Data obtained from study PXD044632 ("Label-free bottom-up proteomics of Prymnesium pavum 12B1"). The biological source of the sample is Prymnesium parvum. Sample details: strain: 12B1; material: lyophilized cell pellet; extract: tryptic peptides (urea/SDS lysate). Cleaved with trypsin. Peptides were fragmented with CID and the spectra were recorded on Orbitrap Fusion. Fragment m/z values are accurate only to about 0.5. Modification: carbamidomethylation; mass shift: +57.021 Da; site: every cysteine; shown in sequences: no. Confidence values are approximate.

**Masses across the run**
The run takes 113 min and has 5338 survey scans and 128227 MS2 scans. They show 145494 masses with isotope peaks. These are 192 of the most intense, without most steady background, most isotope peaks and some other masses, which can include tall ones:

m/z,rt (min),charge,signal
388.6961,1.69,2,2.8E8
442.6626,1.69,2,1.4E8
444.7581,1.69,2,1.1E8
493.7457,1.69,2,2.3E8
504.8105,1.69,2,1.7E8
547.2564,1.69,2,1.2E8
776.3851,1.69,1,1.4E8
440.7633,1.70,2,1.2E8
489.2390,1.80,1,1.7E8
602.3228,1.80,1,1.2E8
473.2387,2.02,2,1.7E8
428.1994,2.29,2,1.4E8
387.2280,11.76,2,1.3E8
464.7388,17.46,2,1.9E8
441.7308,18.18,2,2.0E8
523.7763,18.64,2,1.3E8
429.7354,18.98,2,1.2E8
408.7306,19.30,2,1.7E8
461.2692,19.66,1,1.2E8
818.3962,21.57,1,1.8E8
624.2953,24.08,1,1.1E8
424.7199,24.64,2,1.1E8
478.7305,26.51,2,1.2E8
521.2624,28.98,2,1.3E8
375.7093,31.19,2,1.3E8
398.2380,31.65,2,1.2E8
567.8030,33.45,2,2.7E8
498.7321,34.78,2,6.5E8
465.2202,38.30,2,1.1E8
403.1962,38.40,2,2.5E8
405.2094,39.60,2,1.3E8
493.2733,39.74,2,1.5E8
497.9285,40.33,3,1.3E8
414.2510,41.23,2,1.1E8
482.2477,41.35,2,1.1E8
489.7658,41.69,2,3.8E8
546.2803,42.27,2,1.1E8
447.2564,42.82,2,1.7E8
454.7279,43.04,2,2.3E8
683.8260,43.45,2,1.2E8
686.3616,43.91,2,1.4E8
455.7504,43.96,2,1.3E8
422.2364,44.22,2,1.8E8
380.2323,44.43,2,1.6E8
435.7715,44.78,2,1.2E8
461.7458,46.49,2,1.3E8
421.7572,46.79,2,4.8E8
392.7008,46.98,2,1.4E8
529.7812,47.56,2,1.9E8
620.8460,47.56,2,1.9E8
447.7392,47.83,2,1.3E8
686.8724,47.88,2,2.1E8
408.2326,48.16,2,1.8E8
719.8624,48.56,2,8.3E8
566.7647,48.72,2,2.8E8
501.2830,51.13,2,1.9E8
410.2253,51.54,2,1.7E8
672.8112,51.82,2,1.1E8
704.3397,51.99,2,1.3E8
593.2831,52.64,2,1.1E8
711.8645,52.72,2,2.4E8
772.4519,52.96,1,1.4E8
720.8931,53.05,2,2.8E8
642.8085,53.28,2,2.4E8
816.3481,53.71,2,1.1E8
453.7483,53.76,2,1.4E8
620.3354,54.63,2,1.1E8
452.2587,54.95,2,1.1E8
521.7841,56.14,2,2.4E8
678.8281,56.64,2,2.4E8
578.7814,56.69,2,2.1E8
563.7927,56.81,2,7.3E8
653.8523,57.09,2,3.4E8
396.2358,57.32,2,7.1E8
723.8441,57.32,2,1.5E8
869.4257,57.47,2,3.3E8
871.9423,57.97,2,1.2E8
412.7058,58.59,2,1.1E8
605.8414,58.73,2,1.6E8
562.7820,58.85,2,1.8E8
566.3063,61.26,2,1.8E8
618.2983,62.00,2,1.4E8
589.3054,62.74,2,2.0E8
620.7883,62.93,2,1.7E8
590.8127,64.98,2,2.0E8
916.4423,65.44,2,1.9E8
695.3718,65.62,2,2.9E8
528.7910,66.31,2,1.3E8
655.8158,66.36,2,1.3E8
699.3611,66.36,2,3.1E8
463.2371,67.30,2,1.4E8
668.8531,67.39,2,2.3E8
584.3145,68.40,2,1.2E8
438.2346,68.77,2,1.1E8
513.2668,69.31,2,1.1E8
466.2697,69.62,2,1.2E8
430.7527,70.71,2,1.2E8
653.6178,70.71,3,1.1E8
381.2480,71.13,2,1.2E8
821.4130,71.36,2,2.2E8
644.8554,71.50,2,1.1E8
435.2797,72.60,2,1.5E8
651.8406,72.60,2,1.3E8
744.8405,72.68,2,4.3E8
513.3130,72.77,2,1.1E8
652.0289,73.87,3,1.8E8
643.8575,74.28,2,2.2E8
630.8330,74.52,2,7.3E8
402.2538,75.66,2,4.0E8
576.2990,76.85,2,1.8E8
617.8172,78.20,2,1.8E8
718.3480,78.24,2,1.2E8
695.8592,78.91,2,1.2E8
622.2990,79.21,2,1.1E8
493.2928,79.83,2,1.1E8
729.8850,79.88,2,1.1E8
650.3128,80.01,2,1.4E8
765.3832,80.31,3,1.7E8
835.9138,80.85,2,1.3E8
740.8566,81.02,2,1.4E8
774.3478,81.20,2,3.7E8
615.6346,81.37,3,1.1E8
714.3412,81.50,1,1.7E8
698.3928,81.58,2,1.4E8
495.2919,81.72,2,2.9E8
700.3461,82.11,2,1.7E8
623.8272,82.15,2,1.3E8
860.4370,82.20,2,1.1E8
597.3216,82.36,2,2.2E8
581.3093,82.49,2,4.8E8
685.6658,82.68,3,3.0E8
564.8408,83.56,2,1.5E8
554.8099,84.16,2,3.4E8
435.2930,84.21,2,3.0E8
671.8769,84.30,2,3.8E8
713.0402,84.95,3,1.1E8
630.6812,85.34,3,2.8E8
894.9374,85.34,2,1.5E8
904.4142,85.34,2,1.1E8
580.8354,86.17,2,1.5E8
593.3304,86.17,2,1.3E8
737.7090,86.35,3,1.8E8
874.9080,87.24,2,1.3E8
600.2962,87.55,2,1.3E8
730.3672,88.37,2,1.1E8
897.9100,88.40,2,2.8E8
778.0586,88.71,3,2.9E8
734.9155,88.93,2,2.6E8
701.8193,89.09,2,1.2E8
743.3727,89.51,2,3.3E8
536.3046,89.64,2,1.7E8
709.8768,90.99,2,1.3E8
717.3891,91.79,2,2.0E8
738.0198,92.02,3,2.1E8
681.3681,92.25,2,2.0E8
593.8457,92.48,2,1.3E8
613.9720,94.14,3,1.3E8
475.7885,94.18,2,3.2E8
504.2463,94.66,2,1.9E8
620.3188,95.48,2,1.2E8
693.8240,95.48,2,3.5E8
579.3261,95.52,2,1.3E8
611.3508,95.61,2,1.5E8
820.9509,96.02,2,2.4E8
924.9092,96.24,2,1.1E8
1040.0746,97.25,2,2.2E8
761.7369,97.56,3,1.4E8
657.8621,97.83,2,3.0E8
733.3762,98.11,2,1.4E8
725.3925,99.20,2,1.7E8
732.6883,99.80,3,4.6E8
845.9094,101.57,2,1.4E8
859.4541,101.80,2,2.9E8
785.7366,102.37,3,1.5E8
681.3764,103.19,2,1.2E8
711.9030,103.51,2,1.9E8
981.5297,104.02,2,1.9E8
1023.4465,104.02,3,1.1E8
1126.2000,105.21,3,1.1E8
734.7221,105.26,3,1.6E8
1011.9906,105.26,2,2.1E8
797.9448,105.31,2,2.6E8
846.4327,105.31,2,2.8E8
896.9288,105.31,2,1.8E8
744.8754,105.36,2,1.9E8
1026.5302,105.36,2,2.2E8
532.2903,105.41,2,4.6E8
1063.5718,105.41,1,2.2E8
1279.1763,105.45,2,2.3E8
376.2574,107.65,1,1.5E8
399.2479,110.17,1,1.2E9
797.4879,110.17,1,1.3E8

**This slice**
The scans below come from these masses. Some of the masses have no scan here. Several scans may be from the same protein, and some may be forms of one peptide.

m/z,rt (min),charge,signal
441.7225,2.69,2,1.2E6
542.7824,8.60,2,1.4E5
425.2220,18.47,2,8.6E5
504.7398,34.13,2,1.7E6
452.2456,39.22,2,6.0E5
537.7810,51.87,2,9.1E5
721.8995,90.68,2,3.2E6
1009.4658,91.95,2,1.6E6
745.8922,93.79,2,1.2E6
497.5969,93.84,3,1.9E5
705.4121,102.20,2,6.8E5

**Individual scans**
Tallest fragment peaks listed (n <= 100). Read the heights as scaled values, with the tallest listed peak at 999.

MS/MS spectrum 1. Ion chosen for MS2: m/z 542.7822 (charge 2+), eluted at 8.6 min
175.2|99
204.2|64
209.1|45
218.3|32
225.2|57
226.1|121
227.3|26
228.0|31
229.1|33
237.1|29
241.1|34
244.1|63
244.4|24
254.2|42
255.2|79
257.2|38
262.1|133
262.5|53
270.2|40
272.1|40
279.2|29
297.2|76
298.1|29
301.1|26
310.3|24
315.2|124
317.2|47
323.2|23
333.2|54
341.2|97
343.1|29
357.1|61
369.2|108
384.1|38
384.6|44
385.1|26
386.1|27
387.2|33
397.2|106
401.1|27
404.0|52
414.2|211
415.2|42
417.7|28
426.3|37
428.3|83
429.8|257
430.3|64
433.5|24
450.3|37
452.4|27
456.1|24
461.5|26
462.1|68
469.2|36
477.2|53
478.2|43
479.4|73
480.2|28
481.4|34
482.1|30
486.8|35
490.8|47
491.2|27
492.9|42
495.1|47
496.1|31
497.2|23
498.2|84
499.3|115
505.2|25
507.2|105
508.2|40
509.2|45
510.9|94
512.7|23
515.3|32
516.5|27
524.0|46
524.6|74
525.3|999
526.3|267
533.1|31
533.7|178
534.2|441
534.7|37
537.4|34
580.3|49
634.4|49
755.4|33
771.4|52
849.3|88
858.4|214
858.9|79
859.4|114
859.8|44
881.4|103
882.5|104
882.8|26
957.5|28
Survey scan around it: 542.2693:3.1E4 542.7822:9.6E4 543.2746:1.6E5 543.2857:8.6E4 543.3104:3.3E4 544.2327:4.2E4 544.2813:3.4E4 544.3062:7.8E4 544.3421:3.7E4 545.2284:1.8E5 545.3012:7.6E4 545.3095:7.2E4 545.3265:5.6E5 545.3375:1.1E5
Interpreted peaks: y2+ (204.2), y3+ (333.2), y5+ (505.2), y6+ (634.4), y7+ (771.4), y8+ (858.4), y8++ (429.8), b5+ (580.3), b6++ (341.2), b8+ (881.4), y3-H2O+ (315.2), b2-H2O+ (209.1), precursor-H2O++ (534.2)
Top hit: IISHETAEGK
Confidence in the match: 99%

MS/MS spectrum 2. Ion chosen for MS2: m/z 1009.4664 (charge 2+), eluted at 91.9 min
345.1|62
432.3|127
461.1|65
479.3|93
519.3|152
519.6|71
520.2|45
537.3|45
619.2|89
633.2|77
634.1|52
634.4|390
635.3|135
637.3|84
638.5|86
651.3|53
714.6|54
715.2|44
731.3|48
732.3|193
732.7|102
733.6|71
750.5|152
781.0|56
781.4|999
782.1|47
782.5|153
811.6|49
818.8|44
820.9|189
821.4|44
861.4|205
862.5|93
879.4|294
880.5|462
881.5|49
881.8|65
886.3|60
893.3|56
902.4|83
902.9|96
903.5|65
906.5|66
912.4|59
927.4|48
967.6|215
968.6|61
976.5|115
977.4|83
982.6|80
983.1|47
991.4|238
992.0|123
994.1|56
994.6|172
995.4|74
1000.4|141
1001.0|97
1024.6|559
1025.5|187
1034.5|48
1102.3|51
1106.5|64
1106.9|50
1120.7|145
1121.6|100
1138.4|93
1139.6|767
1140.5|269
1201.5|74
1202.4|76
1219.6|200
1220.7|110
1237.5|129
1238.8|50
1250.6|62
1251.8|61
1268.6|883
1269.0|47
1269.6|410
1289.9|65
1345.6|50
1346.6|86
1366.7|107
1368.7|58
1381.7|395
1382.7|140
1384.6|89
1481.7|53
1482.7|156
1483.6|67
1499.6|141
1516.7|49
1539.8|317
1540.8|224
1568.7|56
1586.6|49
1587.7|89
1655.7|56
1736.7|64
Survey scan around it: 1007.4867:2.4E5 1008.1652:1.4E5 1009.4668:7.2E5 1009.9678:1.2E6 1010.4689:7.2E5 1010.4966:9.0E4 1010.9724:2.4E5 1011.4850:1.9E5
Interpreted peaks: y4+ (432.3), y5+ (519.3), y6+ (634.4), y7+ (781.4), y8+ (880.5), y9+ (967.6), y10+ (1024.6), y11+ (1139.6), y12+ (1268.6), y13+ (1381.7), y14+ (1482.7), y15+ (1539.8), y16++ (820.9), y17++ (902.4), b4+ (479.3), b6+ (637.3), b7+ (750.5), b8+ (879.4), b9+ (994.6), b11+ (1138.4), b12+ (1237.5), b13+ (1384.6), b14+ (1499.6), b15+ (1586.6), y12-H2O+ (1250.6), b6-H2O+ (619.2), b8-H2O+ (861.4), b9-H2O+ (976.5), b10-NH3+ (1034.5), b12-H2O+ (1219.6), b13-H2O+ (1366.7), b14-H2O+ (1481.7), b15-H2O+ (1568.7), b16-H2O+ (1655.7), precursor-H2O++ (1000.4), y6+ iso1 (635.3), y8+ iso1 (881.5), y9+ iso1 (968.6), b9-H2O+ iso1 (977.4), b9+ iso1 (995.4), y10+ iso1 (1025.5), y11+ iso1 (1140.5), b12-H2O+ iso1 (1220.7), y13+ iso1 (1382.7), y14+ iso1 (1483.6), y15+ iso1 (1540.8)
Top hit: VDYTGTLEDGSVFDSSVAR
Confidence in the match: 99%

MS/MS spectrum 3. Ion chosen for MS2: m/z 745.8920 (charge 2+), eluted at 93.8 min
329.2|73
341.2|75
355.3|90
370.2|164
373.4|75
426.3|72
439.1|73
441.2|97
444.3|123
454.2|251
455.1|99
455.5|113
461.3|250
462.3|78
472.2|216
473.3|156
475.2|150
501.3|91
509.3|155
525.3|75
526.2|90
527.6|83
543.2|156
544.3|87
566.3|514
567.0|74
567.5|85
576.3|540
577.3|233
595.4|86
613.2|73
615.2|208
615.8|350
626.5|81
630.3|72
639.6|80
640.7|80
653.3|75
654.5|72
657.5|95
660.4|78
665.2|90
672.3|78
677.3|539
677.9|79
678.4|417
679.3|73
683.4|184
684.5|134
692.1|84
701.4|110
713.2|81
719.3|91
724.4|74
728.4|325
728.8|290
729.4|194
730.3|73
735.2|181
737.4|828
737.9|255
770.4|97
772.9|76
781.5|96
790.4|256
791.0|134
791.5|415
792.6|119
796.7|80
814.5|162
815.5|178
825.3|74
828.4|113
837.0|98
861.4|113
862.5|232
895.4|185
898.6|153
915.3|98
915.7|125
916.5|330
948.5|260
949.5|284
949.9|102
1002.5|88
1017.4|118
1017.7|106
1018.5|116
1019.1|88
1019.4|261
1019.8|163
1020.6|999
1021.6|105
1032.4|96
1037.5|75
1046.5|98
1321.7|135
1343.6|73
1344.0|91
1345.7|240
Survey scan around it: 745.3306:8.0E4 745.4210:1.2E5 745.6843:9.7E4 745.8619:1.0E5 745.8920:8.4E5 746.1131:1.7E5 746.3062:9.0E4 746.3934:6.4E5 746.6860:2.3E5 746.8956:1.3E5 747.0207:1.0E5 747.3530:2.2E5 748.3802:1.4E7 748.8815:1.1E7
Interpreted peaks: y3+ (461.3), y4+ (576.3), y5+ (677.3), y6+ (790.4), y7+ (861.4), y8+ (948.5), y9+ (1019.4), b5+ (472.2), b6+ (543.2), b7+ (630.3), b8+ (701.4), b9+ (814.5), y5-NH3+ (660.4), b4-H2O+ (341.2), b5-H2O+ (454.2), b6-H2O+ (525.3), b8-H2O+ (683.4), a5+ or y3-NH3+ (444.3), a11+ or y9-NH3+ (1002.5), b5-H2O+ iso1 (455.1), y3+ iso1 (462.3), y4+ iso1 (577.3)
Top hit: AVSTIASAITDWQK
Confidence in the match: 99%

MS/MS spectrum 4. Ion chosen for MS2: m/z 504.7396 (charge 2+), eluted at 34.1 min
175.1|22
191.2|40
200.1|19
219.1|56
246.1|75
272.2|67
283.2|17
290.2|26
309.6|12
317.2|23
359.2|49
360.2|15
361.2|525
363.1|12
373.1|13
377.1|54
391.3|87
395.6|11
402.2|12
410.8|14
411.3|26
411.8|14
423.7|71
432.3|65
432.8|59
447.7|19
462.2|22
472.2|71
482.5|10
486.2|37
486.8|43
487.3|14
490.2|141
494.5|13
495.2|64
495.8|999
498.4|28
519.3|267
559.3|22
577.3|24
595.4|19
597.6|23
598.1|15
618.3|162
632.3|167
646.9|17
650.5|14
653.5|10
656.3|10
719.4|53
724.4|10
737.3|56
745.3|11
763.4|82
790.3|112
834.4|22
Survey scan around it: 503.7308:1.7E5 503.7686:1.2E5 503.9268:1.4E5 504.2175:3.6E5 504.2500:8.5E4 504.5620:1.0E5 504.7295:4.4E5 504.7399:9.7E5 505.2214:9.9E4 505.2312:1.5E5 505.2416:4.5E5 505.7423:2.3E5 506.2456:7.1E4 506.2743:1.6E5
Interpreted peaks: y1+ (175.1), y3+ (317.2), y4+ (432.3), y5+ (519.3), y6+ (632.3), y8++ (432.8), b4+ (377.1), b5+ (490.2), b6+ (577.3), b9+ (834.4), b4-H2O+ (359.2), b5-H2O+ (472.2), b6-H2O+ (559.3), a5+ (462.2), y7+ or b8+ (763.4), precursor-H2O++ (495.8), b4-H2O+ iso1 (360.2)
Top hit: SGTMLSDAAR
Confidence in the match: 99%

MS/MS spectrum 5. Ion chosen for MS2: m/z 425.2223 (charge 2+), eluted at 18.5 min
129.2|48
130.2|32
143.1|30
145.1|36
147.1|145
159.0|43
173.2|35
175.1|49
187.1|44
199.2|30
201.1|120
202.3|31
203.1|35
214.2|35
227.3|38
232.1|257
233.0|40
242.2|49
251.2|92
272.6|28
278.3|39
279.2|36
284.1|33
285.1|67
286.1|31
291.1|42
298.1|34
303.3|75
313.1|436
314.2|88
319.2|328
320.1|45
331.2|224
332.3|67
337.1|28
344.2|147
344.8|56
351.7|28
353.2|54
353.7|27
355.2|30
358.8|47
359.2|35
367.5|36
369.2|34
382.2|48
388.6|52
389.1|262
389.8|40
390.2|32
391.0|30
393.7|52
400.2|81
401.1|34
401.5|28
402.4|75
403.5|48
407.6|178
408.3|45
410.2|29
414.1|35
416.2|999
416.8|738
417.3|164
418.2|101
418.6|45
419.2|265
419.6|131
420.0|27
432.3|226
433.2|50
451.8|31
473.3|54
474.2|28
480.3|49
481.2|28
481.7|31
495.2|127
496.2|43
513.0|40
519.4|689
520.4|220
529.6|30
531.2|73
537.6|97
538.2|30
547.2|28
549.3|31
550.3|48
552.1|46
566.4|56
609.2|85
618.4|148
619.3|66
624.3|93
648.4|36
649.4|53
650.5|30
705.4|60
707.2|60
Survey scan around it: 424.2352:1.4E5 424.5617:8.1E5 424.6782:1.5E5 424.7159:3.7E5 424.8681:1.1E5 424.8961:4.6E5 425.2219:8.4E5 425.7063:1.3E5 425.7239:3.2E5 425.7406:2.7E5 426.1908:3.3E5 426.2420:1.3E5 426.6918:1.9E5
Interpreted peaks: y1+ (175.1), y3+ (319.2), y4+ (432.3), y5+ (519.4), y7+ (705.4), b2+ (145.1), b4+ (331.2), b6+ (531.2), b5-H2O+ (400.2), b3+ or y2+ (232.1), y6+ or b7+ (618.4), precursor-H2O++ (416.2), y4+ iso1 (433.2), y5+ iso1 (520.4)
Top hit: SGSVSISGR
Confidence in the match: 99%

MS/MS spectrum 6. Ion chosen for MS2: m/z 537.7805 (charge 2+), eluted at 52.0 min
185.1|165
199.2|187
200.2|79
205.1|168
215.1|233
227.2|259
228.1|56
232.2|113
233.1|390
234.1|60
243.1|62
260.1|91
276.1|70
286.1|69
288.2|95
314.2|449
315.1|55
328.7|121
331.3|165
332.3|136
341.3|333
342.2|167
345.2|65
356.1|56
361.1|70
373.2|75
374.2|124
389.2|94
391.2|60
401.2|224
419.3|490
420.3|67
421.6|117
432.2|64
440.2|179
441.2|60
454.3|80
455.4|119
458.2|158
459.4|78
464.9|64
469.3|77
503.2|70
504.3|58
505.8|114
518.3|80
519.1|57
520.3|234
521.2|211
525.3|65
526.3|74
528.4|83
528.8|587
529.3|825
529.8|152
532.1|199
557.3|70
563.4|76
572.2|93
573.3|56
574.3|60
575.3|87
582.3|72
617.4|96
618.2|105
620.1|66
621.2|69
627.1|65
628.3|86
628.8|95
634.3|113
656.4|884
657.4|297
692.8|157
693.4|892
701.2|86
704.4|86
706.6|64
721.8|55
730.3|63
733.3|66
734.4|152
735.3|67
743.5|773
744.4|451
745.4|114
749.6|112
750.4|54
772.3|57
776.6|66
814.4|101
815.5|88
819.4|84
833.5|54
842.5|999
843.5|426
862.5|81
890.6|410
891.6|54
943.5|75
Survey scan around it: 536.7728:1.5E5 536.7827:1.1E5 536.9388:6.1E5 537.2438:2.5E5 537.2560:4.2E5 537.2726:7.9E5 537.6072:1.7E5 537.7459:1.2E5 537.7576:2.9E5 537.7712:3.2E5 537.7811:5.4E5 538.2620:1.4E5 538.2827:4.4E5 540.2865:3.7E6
Interpreted peaks: y2+ (232.2), y3+ (331.3), y6+ (656.4), y6++ (328.7), y7+ (743.5), y8+ (842.5), y9+ (943.5), b2+ (233.1), b4+ (419.3), b2-H2O+ (215.1), b3-H2O+ (314.2), b4-H2O+ (401.2), a2+ (205.1), a4+ (391.2), a6+ (617.4), precursor-H2O++ (528.8), b4+ iso1 (420.3), y6+ iso1 (657.4)
Top hit: MTVSPEVVGR
Confidence in the match: 99%

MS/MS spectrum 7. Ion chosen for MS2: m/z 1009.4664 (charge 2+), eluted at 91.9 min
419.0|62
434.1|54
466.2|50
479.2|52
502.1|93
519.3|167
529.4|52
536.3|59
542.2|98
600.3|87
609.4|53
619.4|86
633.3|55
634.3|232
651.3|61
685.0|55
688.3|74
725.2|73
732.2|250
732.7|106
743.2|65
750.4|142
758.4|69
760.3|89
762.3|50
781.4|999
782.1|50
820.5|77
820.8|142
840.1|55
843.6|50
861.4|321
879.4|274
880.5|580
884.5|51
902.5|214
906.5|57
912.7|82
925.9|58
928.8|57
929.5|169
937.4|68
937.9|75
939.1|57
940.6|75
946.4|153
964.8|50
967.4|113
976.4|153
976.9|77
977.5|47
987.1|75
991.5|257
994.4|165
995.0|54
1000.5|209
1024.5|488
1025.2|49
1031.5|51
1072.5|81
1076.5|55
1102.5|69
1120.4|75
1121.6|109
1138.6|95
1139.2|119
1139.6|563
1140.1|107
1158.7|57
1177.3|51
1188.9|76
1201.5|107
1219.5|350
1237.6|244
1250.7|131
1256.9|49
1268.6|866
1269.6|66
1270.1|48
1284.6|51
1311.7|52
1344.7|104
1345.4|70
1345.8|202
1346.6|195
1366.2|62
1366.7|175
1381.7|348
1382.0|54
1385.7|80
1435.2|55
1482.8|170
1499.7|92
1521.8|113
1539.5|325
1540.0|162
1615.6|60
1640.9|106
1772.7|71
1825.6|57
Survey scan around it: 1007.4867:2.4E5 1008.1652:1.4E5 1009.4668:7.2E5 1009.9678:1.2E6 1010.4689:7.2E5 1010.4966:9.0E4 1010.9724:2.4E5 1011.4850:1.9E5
The same precursor as scan 2 and at about the same time. Shared peaks include that scan's y9+, y10+, y11+, y12+, y13+, y14+, y16++ and y17++.
Interpreted peaks: y5+ (519.3), y6+ (634.3), y7+ (781.4), y8+ (880.5), y9+ (967.4), y10+ (1024.5), y11+ (1139.6), y12+ (1268.6), y13+ (1381.7), y14+ (1482.8), y16+ (1640.9), y16++ (820.8), y17++ (902.5), b4+ (479.2), b5+ (536.3), b7+ (750.4), b8+ (879.4), b9+ (994.4), b11+ (1138.6), b12+ (1237.6), b14+ (1499.7), b17+ (1772.7), y11-H2O+ (1121.6), y12-H2O+ (1250.7), y15-H2O+ (1521.8), b8-H2O+ (861.4), b9-H2O+ (976.4), b12-H2O+ (1219.5), b13-H2O+ (1366.7), a6+ (609.4), precursor-H2O++ (1000.5), y12+ iso1 (1269.6)
Top hit: VDYTGTLEDGSVFDSSVAR
Confidence in the match: 99%

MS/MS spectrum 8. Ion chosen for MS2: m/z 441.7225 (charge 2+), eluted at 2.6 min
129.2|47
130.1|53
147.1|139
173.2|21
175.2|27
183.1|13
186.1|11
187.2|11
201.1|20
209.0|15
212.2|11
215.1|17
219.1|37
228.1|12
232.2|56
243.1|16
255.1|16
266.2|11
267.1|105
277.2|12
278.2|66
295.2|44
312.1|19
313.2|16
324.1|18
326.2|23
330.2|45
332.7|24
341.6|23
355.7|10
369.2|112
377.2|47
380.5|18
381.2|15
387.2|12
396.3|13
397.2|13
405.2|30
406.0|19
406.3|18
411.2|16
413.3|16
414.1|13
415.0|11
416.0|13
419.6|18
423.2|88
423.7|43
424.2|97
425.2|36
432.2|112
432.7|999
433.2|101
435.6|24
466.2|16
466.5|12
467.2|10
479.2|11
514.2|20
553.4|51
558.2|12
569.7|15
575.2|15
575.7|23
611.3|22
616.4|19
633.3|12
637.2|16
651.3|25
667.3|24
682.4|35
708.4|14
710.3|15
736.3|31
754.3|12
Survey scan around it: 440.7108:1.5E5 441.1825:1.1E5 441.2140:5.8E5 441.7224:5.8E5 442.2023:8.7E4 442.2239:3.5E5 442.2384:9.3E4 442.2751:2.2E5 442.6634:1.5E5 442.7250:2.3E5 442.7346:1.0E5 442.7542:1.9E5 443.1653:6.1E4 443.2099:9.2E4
Interpreted peaks: y1+ (175.2), y2+ (232.2), y3+ (369.2), y5+ (553.4), y6+ (682.4), y7++ (377.2), b2+ (201.1), b3+ (330.2), b6+ (651.3), y4-NH3+ (423.2), a2+ (173.2), precursor-H2O++ (432.7)
Top hit: EAELAHGR
Confidence in the match: 99%

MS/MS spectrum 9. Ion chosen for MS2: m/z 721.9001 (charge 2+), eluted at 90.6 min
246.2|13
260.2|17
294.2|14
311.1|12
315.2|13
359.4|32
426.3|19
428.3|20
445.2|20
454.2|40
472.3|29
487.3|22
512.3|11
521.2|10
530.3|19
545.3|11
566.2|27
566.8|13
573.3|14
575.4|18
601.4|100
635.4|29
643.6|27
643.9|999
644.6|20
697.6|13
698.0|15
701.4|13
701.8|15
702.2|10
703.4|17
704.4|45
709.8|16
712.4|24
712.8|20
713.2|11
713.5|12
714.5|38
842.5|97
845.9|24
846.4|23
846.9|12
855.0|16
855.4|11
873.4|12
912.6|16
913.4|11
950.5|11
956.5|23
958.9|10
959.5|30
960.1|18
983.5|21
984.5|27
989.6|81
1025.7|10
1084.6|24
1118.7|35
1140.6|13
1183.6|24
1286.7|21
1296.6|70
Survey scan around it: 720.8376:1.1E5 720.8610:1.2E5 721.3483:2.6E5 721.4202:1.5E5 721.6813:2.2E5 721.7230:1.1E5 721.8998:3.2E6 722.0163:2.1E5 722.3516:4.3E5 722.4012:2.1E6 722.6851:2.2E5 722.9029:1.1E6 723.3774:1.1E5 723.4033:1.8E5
Interpreted peaks: y3+ (359.4), y4+ (487.3), y5+ (601.4), y6+ (714.5), y8+ (989.6), y9+ (1118.7), y11+ (1286.7), y11++ (643.9), b5+ (454.2), b9+ (956.5), b10+ (1084.6), b11+ (1183.6), b12+ (1296.6), b7-NH3+ (712.4), y7+ or b8+ (842.5)
Top hit: GVPAEFQLNQVIK
Confidence in the match: 99%

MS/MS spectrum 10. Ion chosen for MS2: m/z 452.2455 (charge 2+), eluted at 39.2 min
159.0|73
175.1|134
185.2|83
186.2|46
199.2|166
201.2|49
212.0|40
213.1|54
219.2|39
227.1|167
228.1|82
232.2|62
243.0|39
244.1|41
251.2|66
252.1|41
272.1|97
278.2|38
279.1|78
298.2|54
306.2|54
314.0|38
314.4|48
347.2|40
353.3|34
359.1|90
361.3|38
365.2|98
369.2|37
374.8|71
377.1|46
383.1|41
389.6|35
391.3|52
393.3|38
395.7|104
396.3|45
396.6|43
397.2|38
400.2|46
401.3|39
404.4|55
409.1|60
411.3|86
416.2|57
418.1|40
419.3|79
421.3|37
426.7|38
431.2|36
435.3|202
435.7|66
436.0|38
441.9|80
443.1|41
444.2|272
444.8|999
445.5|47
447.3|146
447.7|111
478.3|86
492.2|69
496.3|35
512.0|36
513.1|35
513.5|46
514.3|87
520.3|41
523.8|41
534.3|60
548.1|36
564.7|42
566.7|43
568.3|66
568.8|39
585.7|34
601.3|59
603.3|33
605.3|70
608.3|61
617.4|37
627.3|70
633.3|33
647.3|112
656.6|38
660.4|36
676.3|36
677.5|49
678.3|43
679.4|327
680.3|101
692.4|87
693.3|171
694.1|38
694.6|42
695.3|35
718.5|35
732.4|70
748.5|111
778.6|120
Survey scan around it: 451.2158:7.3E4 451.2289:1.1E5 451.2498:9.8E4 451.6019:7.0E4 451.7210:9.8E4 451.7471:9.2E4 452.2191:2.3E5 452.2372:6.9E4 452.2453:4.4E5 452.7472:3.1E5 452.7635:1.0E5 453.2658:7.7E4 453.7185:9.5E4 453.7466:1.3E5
Interpreted peaks: nothing assigned
Top hit: unassigned

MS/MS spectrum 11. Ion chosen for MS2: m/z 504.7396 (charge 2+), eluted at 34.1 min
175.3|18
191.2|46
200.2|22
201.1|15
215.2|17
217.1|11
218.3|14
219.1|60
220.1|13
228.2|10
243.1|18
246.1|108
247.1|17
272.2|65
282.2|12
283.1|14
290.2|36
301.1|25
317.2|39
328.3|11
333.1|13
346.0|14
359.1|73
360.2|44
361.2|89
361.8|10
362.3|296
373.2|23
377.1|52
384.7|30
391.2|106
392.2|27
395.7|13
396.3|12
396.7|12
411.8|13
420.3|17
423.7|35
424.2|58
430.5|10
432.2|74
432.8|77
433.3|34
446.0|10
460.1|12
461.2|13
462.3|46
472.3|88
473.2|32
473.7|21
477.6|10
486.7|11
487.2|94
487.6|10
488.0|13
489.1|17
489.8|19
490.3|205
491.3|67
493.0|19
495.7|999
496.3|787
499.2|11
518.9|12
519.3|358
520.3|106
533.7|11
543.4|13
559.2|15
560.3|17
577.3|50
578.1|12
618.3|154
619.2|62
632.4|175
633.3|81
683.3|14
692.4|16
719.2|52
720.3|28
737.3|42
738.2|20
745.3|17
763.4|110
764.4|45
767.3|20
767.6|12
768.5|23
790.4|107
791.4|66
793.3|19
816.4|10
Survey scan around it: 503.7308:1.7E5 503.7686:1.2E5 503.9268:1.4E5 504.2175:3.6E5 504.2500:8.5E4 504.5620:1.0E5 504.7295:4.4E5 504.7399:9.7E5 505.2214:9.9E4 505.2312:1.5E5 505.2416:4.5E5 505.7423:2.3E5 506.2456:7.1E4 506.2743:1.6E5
The same precursor as scan 4 and at about the same time. Shared peaks include scan 4's b4+, b5+, b6+, y3+, y4+, y5+, y6+ and y8++.
Interpreted peaks: y3+ (317.2), y4+ (432.2), y5+ (519.3), y6+ (632.4), y7+ (763.4), y8++ (432.8), b4+ (377.1), b5+ (490.3), b6+ (577.3), b4-H2O+ (359.1), b5-H2O+ (472.3), a5+ (462.3), b3+ or y2+ (246.1), precursor-H2O++ (495.7), b5-H2O+ iso1 (473.2), b5+ iso1 (491.3), y5+ iso1 (520.3), b6+ iso1 (578.1), y6+ iso1 (633.3), y7+ iso1 (764.4)
Top hit: SGTMLSDAAR
Confidence in the match: 99%

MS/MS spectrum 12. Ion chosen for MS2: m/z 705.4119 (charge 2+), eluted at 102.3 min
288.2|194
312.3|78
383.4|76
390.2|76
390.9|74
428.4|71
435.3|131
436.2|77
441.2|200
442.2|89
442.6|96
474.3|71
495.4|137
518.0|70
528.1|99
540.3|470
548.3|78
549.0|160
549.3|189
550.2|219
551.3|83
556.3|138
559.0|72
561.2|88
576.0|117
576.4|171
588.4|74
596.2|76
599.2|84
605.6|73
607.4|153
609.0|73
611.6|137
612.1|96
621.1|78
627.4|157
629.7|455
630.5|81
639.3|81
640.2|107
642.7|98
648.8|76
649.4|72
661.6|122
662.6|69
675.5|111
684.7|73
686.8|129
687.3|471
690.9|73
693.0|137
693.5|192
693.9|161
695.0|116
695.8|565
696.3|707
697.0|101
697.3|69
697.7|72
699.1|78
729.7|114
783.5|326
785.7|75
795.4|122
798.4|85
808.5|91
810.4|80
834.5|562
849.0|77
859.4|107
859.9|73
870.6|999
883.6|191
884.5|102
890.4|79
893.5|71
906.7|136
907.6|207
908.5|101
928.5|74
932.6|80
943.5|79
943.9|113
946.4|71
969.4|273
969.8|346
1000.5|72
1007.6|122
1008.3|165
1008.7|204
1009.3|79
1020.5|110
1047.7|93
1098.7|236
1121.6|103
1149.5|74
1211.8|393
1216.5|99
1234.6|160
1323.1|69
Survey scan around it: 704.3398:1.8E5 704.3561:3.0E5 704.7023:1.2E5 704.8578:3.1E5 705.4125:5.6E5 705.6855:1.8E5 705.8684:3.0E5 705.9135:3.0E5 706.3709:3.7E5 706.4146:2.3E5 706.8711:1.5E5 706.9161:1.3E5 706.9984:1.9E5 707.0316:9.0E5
Interpreted peaks: y7+ (783.5), y8+ (870.6), y9+ (969.8), y10+ (1098.7), y11+ (1211.8), b3+ (312.3), b4+ (441.2), b5+ (540.3), b6+ (627.4), b9-H2O+ (932.6), precursor-H2O++ (696.3)
Top hit: PTLEVSPLIEAIK
Confidence in the match: 99%

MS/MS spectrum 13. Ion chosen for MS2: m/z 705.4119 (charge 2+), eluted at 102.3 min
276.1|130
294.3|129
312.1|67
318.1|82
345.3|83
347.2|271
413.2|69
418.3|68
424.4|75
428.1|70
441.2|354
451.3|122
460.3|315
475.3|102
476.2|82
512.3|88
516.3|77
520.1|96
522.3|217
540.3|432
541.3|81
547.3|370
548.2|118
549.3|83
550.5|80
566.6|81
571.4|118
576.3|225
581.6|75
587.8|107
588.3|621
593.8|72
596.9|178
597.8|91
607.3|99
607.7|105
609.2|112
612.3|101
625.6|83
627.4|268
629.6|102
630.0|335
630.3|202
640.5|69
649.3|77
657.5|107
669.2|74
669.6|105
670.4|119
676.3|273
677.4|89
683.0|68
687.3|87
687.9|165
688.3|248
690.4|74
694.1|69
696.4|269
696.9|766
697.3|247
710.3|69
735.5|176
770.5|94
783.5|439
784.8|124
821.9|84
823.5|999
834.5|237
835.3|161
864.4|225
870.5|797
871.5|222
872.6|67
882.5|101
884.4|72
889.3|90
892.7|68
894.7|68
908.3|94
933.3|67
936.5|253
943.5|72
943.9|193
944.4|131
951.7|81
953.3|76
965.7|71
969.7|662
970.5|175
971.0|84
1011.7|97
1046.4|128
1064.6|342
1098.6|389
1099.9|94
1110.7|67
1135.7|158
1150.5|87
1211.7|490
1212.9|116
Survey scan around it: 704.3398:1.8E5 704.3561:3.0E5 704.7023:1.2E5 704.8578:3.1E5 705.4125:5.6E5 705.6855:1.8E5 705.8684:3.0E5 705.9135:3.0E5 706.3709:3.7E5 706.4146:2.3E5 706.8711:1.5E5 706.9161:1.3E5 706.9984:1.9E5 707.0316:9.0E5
The same precursor as scan 12 and at about the same time. Shared peaks include scan 12's b4+, b5+, b6+, y7+, y8+, y9+, y10+ and y11+.
Interpreted peaks: y4+ (460.3), y7+ (783.5), y8+ (870.5), y9+ (969.7), y10+ (1098.6), y11+ (1211.7), b3+ (312.1), b4+ (441.2), b5+ (540.3), b6+ (627.4), b3-H2O+ (294.3), b5-H2O+ (522.3), a4+ (413.2), a5+ (512.3), precursor-H2O++ (696.9), b5+ iso1 (541.3), y8+ iso1 (871.5), y9+ iso1 (970.5)
Top hit: PTLEVSPLIEAIK
Confidence in the match: 99%

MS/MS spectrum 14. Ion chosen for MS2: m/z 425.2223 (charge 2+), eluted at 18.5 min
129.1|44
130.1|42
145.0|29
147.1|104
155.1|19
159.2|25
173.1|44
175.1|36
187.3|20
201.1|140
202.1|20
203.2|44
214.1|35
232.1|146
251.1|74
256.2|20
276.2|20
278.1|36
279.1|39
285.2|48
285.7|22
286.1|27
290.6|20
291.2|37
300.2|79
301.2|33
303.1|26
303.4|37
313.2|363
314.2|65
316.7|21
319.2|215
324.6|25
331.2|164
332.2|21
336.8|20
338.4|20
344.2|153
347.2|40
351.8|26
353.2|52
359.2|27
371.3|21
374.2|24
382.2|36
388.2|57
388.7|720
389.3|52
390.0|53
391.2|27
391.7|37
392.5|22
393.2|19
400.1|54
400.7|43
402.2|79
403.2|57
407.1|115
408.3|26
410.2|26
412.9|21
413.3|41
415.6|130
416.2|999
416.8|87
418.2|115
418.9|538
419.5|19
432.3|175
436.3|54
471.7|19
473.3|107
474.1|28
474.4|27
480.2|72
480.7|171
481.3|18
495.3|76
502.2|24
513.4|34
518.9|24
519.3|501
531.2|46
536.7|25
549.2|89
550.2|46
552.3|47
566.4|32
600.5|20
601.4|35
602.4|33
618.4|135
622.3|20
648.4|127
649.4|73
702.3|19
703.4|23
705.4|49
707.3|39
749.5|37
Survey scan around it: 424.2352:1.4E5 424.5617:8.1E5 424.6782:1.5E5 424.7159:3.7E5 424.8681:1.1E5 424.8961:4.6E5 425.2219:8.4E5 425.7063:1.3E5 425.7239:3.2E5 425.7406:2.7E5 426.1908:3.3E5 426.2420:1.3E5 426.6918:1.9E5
Same precursor as scan 5 and at about the same time. Recurring here: scan 5's b2+, b4+, b6+, y1+, y3+, y4+, y5+ and y7+.
Interpreted peaks: y1+ (175.1), y3+ (319.2), y4+ (432.3), y5+ (519.3), y6+ (618.4), y7+ (705.4), b2+ (145.0), b4+ (331.2), b5+ (418.2), b6+ (531.2), y7-H2O++ (344.2), b4-H2O+ (313.2), b6-H2O+ (513.4), b3+ or y2+ (232.1), precursor-H2O++ (416.2)
Top hit: SGSVSISGR
Confidence in the match: 99%

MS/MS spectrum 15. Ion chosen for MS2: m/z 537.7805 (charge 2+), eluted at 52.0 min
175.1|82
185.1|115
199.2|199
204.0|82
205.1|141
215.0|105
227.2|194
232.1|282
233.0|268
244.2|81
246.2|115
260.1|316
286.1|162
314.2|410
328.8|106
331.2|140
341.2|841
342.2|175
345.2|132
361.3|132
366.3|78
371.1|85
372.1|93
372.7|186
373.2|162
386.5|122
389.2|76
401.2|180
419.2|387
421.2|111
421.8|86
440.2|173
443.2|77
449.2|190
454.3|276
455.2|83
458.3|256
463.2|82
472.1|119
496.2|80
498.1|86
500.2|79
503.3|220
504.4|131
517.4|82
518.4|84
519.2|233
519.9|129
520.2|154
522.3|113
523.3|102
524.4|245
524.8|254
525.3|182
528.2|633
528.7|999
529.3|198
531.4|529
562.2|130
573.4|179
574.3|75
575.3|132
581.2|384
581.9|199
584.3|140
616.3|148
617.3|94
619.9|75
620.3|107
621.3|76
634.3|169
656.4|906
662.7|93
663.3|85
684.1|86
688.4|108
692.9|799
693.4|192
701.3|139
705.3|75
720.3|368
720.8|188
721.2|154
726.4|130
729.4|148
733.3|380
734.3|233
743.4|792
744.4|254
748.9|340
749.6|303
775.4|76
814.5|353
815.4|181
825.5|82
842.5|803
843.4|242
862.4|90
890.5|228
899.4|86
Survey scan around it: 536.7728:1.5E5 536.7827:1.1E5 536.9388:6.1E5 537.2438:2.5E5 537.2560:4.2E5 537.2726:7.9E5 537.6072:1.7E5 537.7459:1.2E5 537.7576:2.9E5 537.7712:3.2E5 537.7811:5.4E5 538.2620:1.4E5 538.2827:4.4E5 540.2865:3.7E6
Same precursor as scan 6 and at about the same time. Shared peaks include that scan's b4+, y2+, y3+, y6+, y7+ and y8+.
Interpreted peaks: y1+ (175.1), y2+ (232.1), y3+ (331.2), y6+ (656.4), y7+ (743.4), y8+ (842.5), b4+ (419.2), b3-H2O+ (314.2), b4-H2O+ (401.2), a2+ (205.1), b2-H2O+ or y2-NH3+ (215.0), b7-H2O+ or y7-NH3+ (726.4), y8-NH3+ or b8-H2O+ (825.5), precursor-H2O++ (528.7)
Top hit: MTVSPEVVGR
Confidence in the match: 99%

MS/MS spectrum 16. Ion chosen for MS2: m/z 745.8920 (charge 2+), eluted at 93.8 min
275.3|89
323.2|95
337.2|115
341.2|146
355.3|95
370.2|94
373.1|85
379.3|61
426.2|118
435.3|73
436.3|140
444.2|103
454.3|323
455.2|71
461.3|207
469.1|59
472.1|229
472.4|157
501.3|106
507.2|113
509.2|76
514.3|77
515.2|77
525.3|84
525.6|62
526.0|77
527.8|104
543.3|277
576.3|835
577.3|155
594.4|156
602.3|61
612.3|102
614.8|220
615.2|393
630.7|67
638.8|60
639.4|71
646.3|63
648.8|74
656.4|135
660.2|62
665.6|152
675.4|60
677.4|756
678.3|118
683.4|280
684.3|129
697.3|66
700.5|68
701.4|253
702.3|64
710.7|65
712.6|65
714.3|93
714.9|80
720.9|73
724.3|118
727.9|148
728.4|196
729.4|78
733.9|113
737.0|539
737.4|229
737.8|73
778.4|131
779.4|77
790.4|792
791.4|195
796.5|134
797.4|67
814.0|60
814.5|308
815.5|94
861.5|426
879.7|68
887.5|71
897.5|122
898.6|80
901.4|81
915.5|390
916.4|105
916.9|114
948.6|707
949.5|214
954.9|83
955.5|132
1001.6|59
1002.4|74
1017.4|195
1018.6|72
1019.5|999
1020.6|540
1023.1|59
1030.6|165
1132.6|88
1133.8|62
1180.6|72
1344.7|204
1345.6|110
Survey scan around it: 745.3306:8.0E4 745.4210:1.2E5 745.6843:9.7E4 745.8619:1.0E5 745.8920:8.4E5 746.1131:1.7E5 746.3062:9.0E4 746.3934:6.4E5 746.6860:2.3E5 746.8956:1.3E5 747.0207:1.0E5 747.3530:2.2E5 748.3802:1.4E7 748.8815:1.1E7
Same precursor as scan 3 and at about the same time. The peaks in common include that scan's b9+, y3+, y4+, y5+, y6+, y7+, y8+ and y9+.
Interpreted peaks: y2+ (275.3), y3+ (461.3), y4+ (576.3), y5+ (677.4), y6+ (790.4), y7+ (861.5), y8+ (948.6), y9+ (1019.5), y10+ (1132.6), b5+ (472.4), b6+ (543.3), b8+ (701.4), b9+ (814.5), b10+ (915.5), b11+ (1030.6), b13+ (1344.7), y5-NH3+ (660.2), y9-H2O+ (1001.6), b4-H2O+ (341.2), b5-H2O+ (454.3), b6-H2O+ (525.3), b7-H2O+ (612.3), b8-H2O+ (683.4), b9-H2O+ (796.5), b10-H2O+ (897.5), a10+ (887.5), precursor-H2O++ (737.0), b5-H2O+ iso1 (455.2), y4+ iso1 (577.3), y5+ iso1 (678.3), b8-H2O+ iso1 (684.3), b8+ iso1 (702.3), y6+ iso1 (791.4), b9-H2O+ iso1 (797.4), b9+ iso1 (815.5), b10-H2O+ iso1 (898.6), b10+ iso1 (916.4), y8+ iso1 (949.5), y9+ iso1 (1020.6), b13+ iso1 (1345.6)
Top hit: AVSTIASAITDWQK
Confidence in the match: 99%

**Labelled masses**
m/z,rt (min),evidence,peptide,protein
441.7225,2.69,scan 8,EAELAHGR,Uncharacterized protein (A0AB34IE32)
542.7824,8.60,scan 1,IISHETAEGK,ABM domain-containing protein (A0AB34IPX2)
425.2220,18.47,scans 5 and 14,SGSVSISGR,polyribonucleotide nucleotidyltransferase (A0AB34JR88)
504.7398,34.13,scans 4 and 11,SGTMLSDAAR,peptidylprolyl isomerase (A0AB34JSE2)
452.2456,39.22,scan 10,not assigned,-
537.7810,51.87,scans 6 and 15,MTVSPEVVGR,polyribonucleotide nucleotidyltransferase (A0AB34JR88)
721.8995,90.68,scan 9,GVPAEFQLNQVIK,peptidylprolyl isomerase (A0AB34JSE2)
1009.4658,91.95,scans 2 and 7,VDYTGTLEDGSVFDSSVAR,peptidylprolyl isomerase (A0AB34JSE2)
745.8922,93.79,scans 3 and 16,AVSTIASAITDWQK,polyribonucleotide nucleotidyltransferase (A0AB34JR88)
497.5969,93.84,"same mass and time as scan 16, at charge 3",AVSTIASAITDWQK,polyribonucleotide nucleotidyltransferase (A0AB34JR88)
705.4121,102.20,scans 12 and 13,PTLEVSPLIEAIK,ABM domain-containing protein (A0AB34IPX2)

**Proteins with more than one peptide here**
- Scans 1, 12 and 13: 2 peptides of ABM domain-containing protein (AB1Y20_012205, A0AB34IPX2). These scans cover residues 66-78 and 87-96 of its 270 residues.
- Scans 2, 4, 7, 9 and 11: 3 peptides of peptidylprolyl isomerase (AB1Y20_018642, A0AB34JSE2). These scans cover residues 38-47 and 79-110 of its 213 residues.
- Scans 3, 5, 6, 14, 15 and 16: 3 peptides of polyribonucleotide nucleotidyltransferase (AB1Y20_019458, A0AB34JR88). These scans cover residues 329-342, 687-696 and 722-730 of its 883 residues.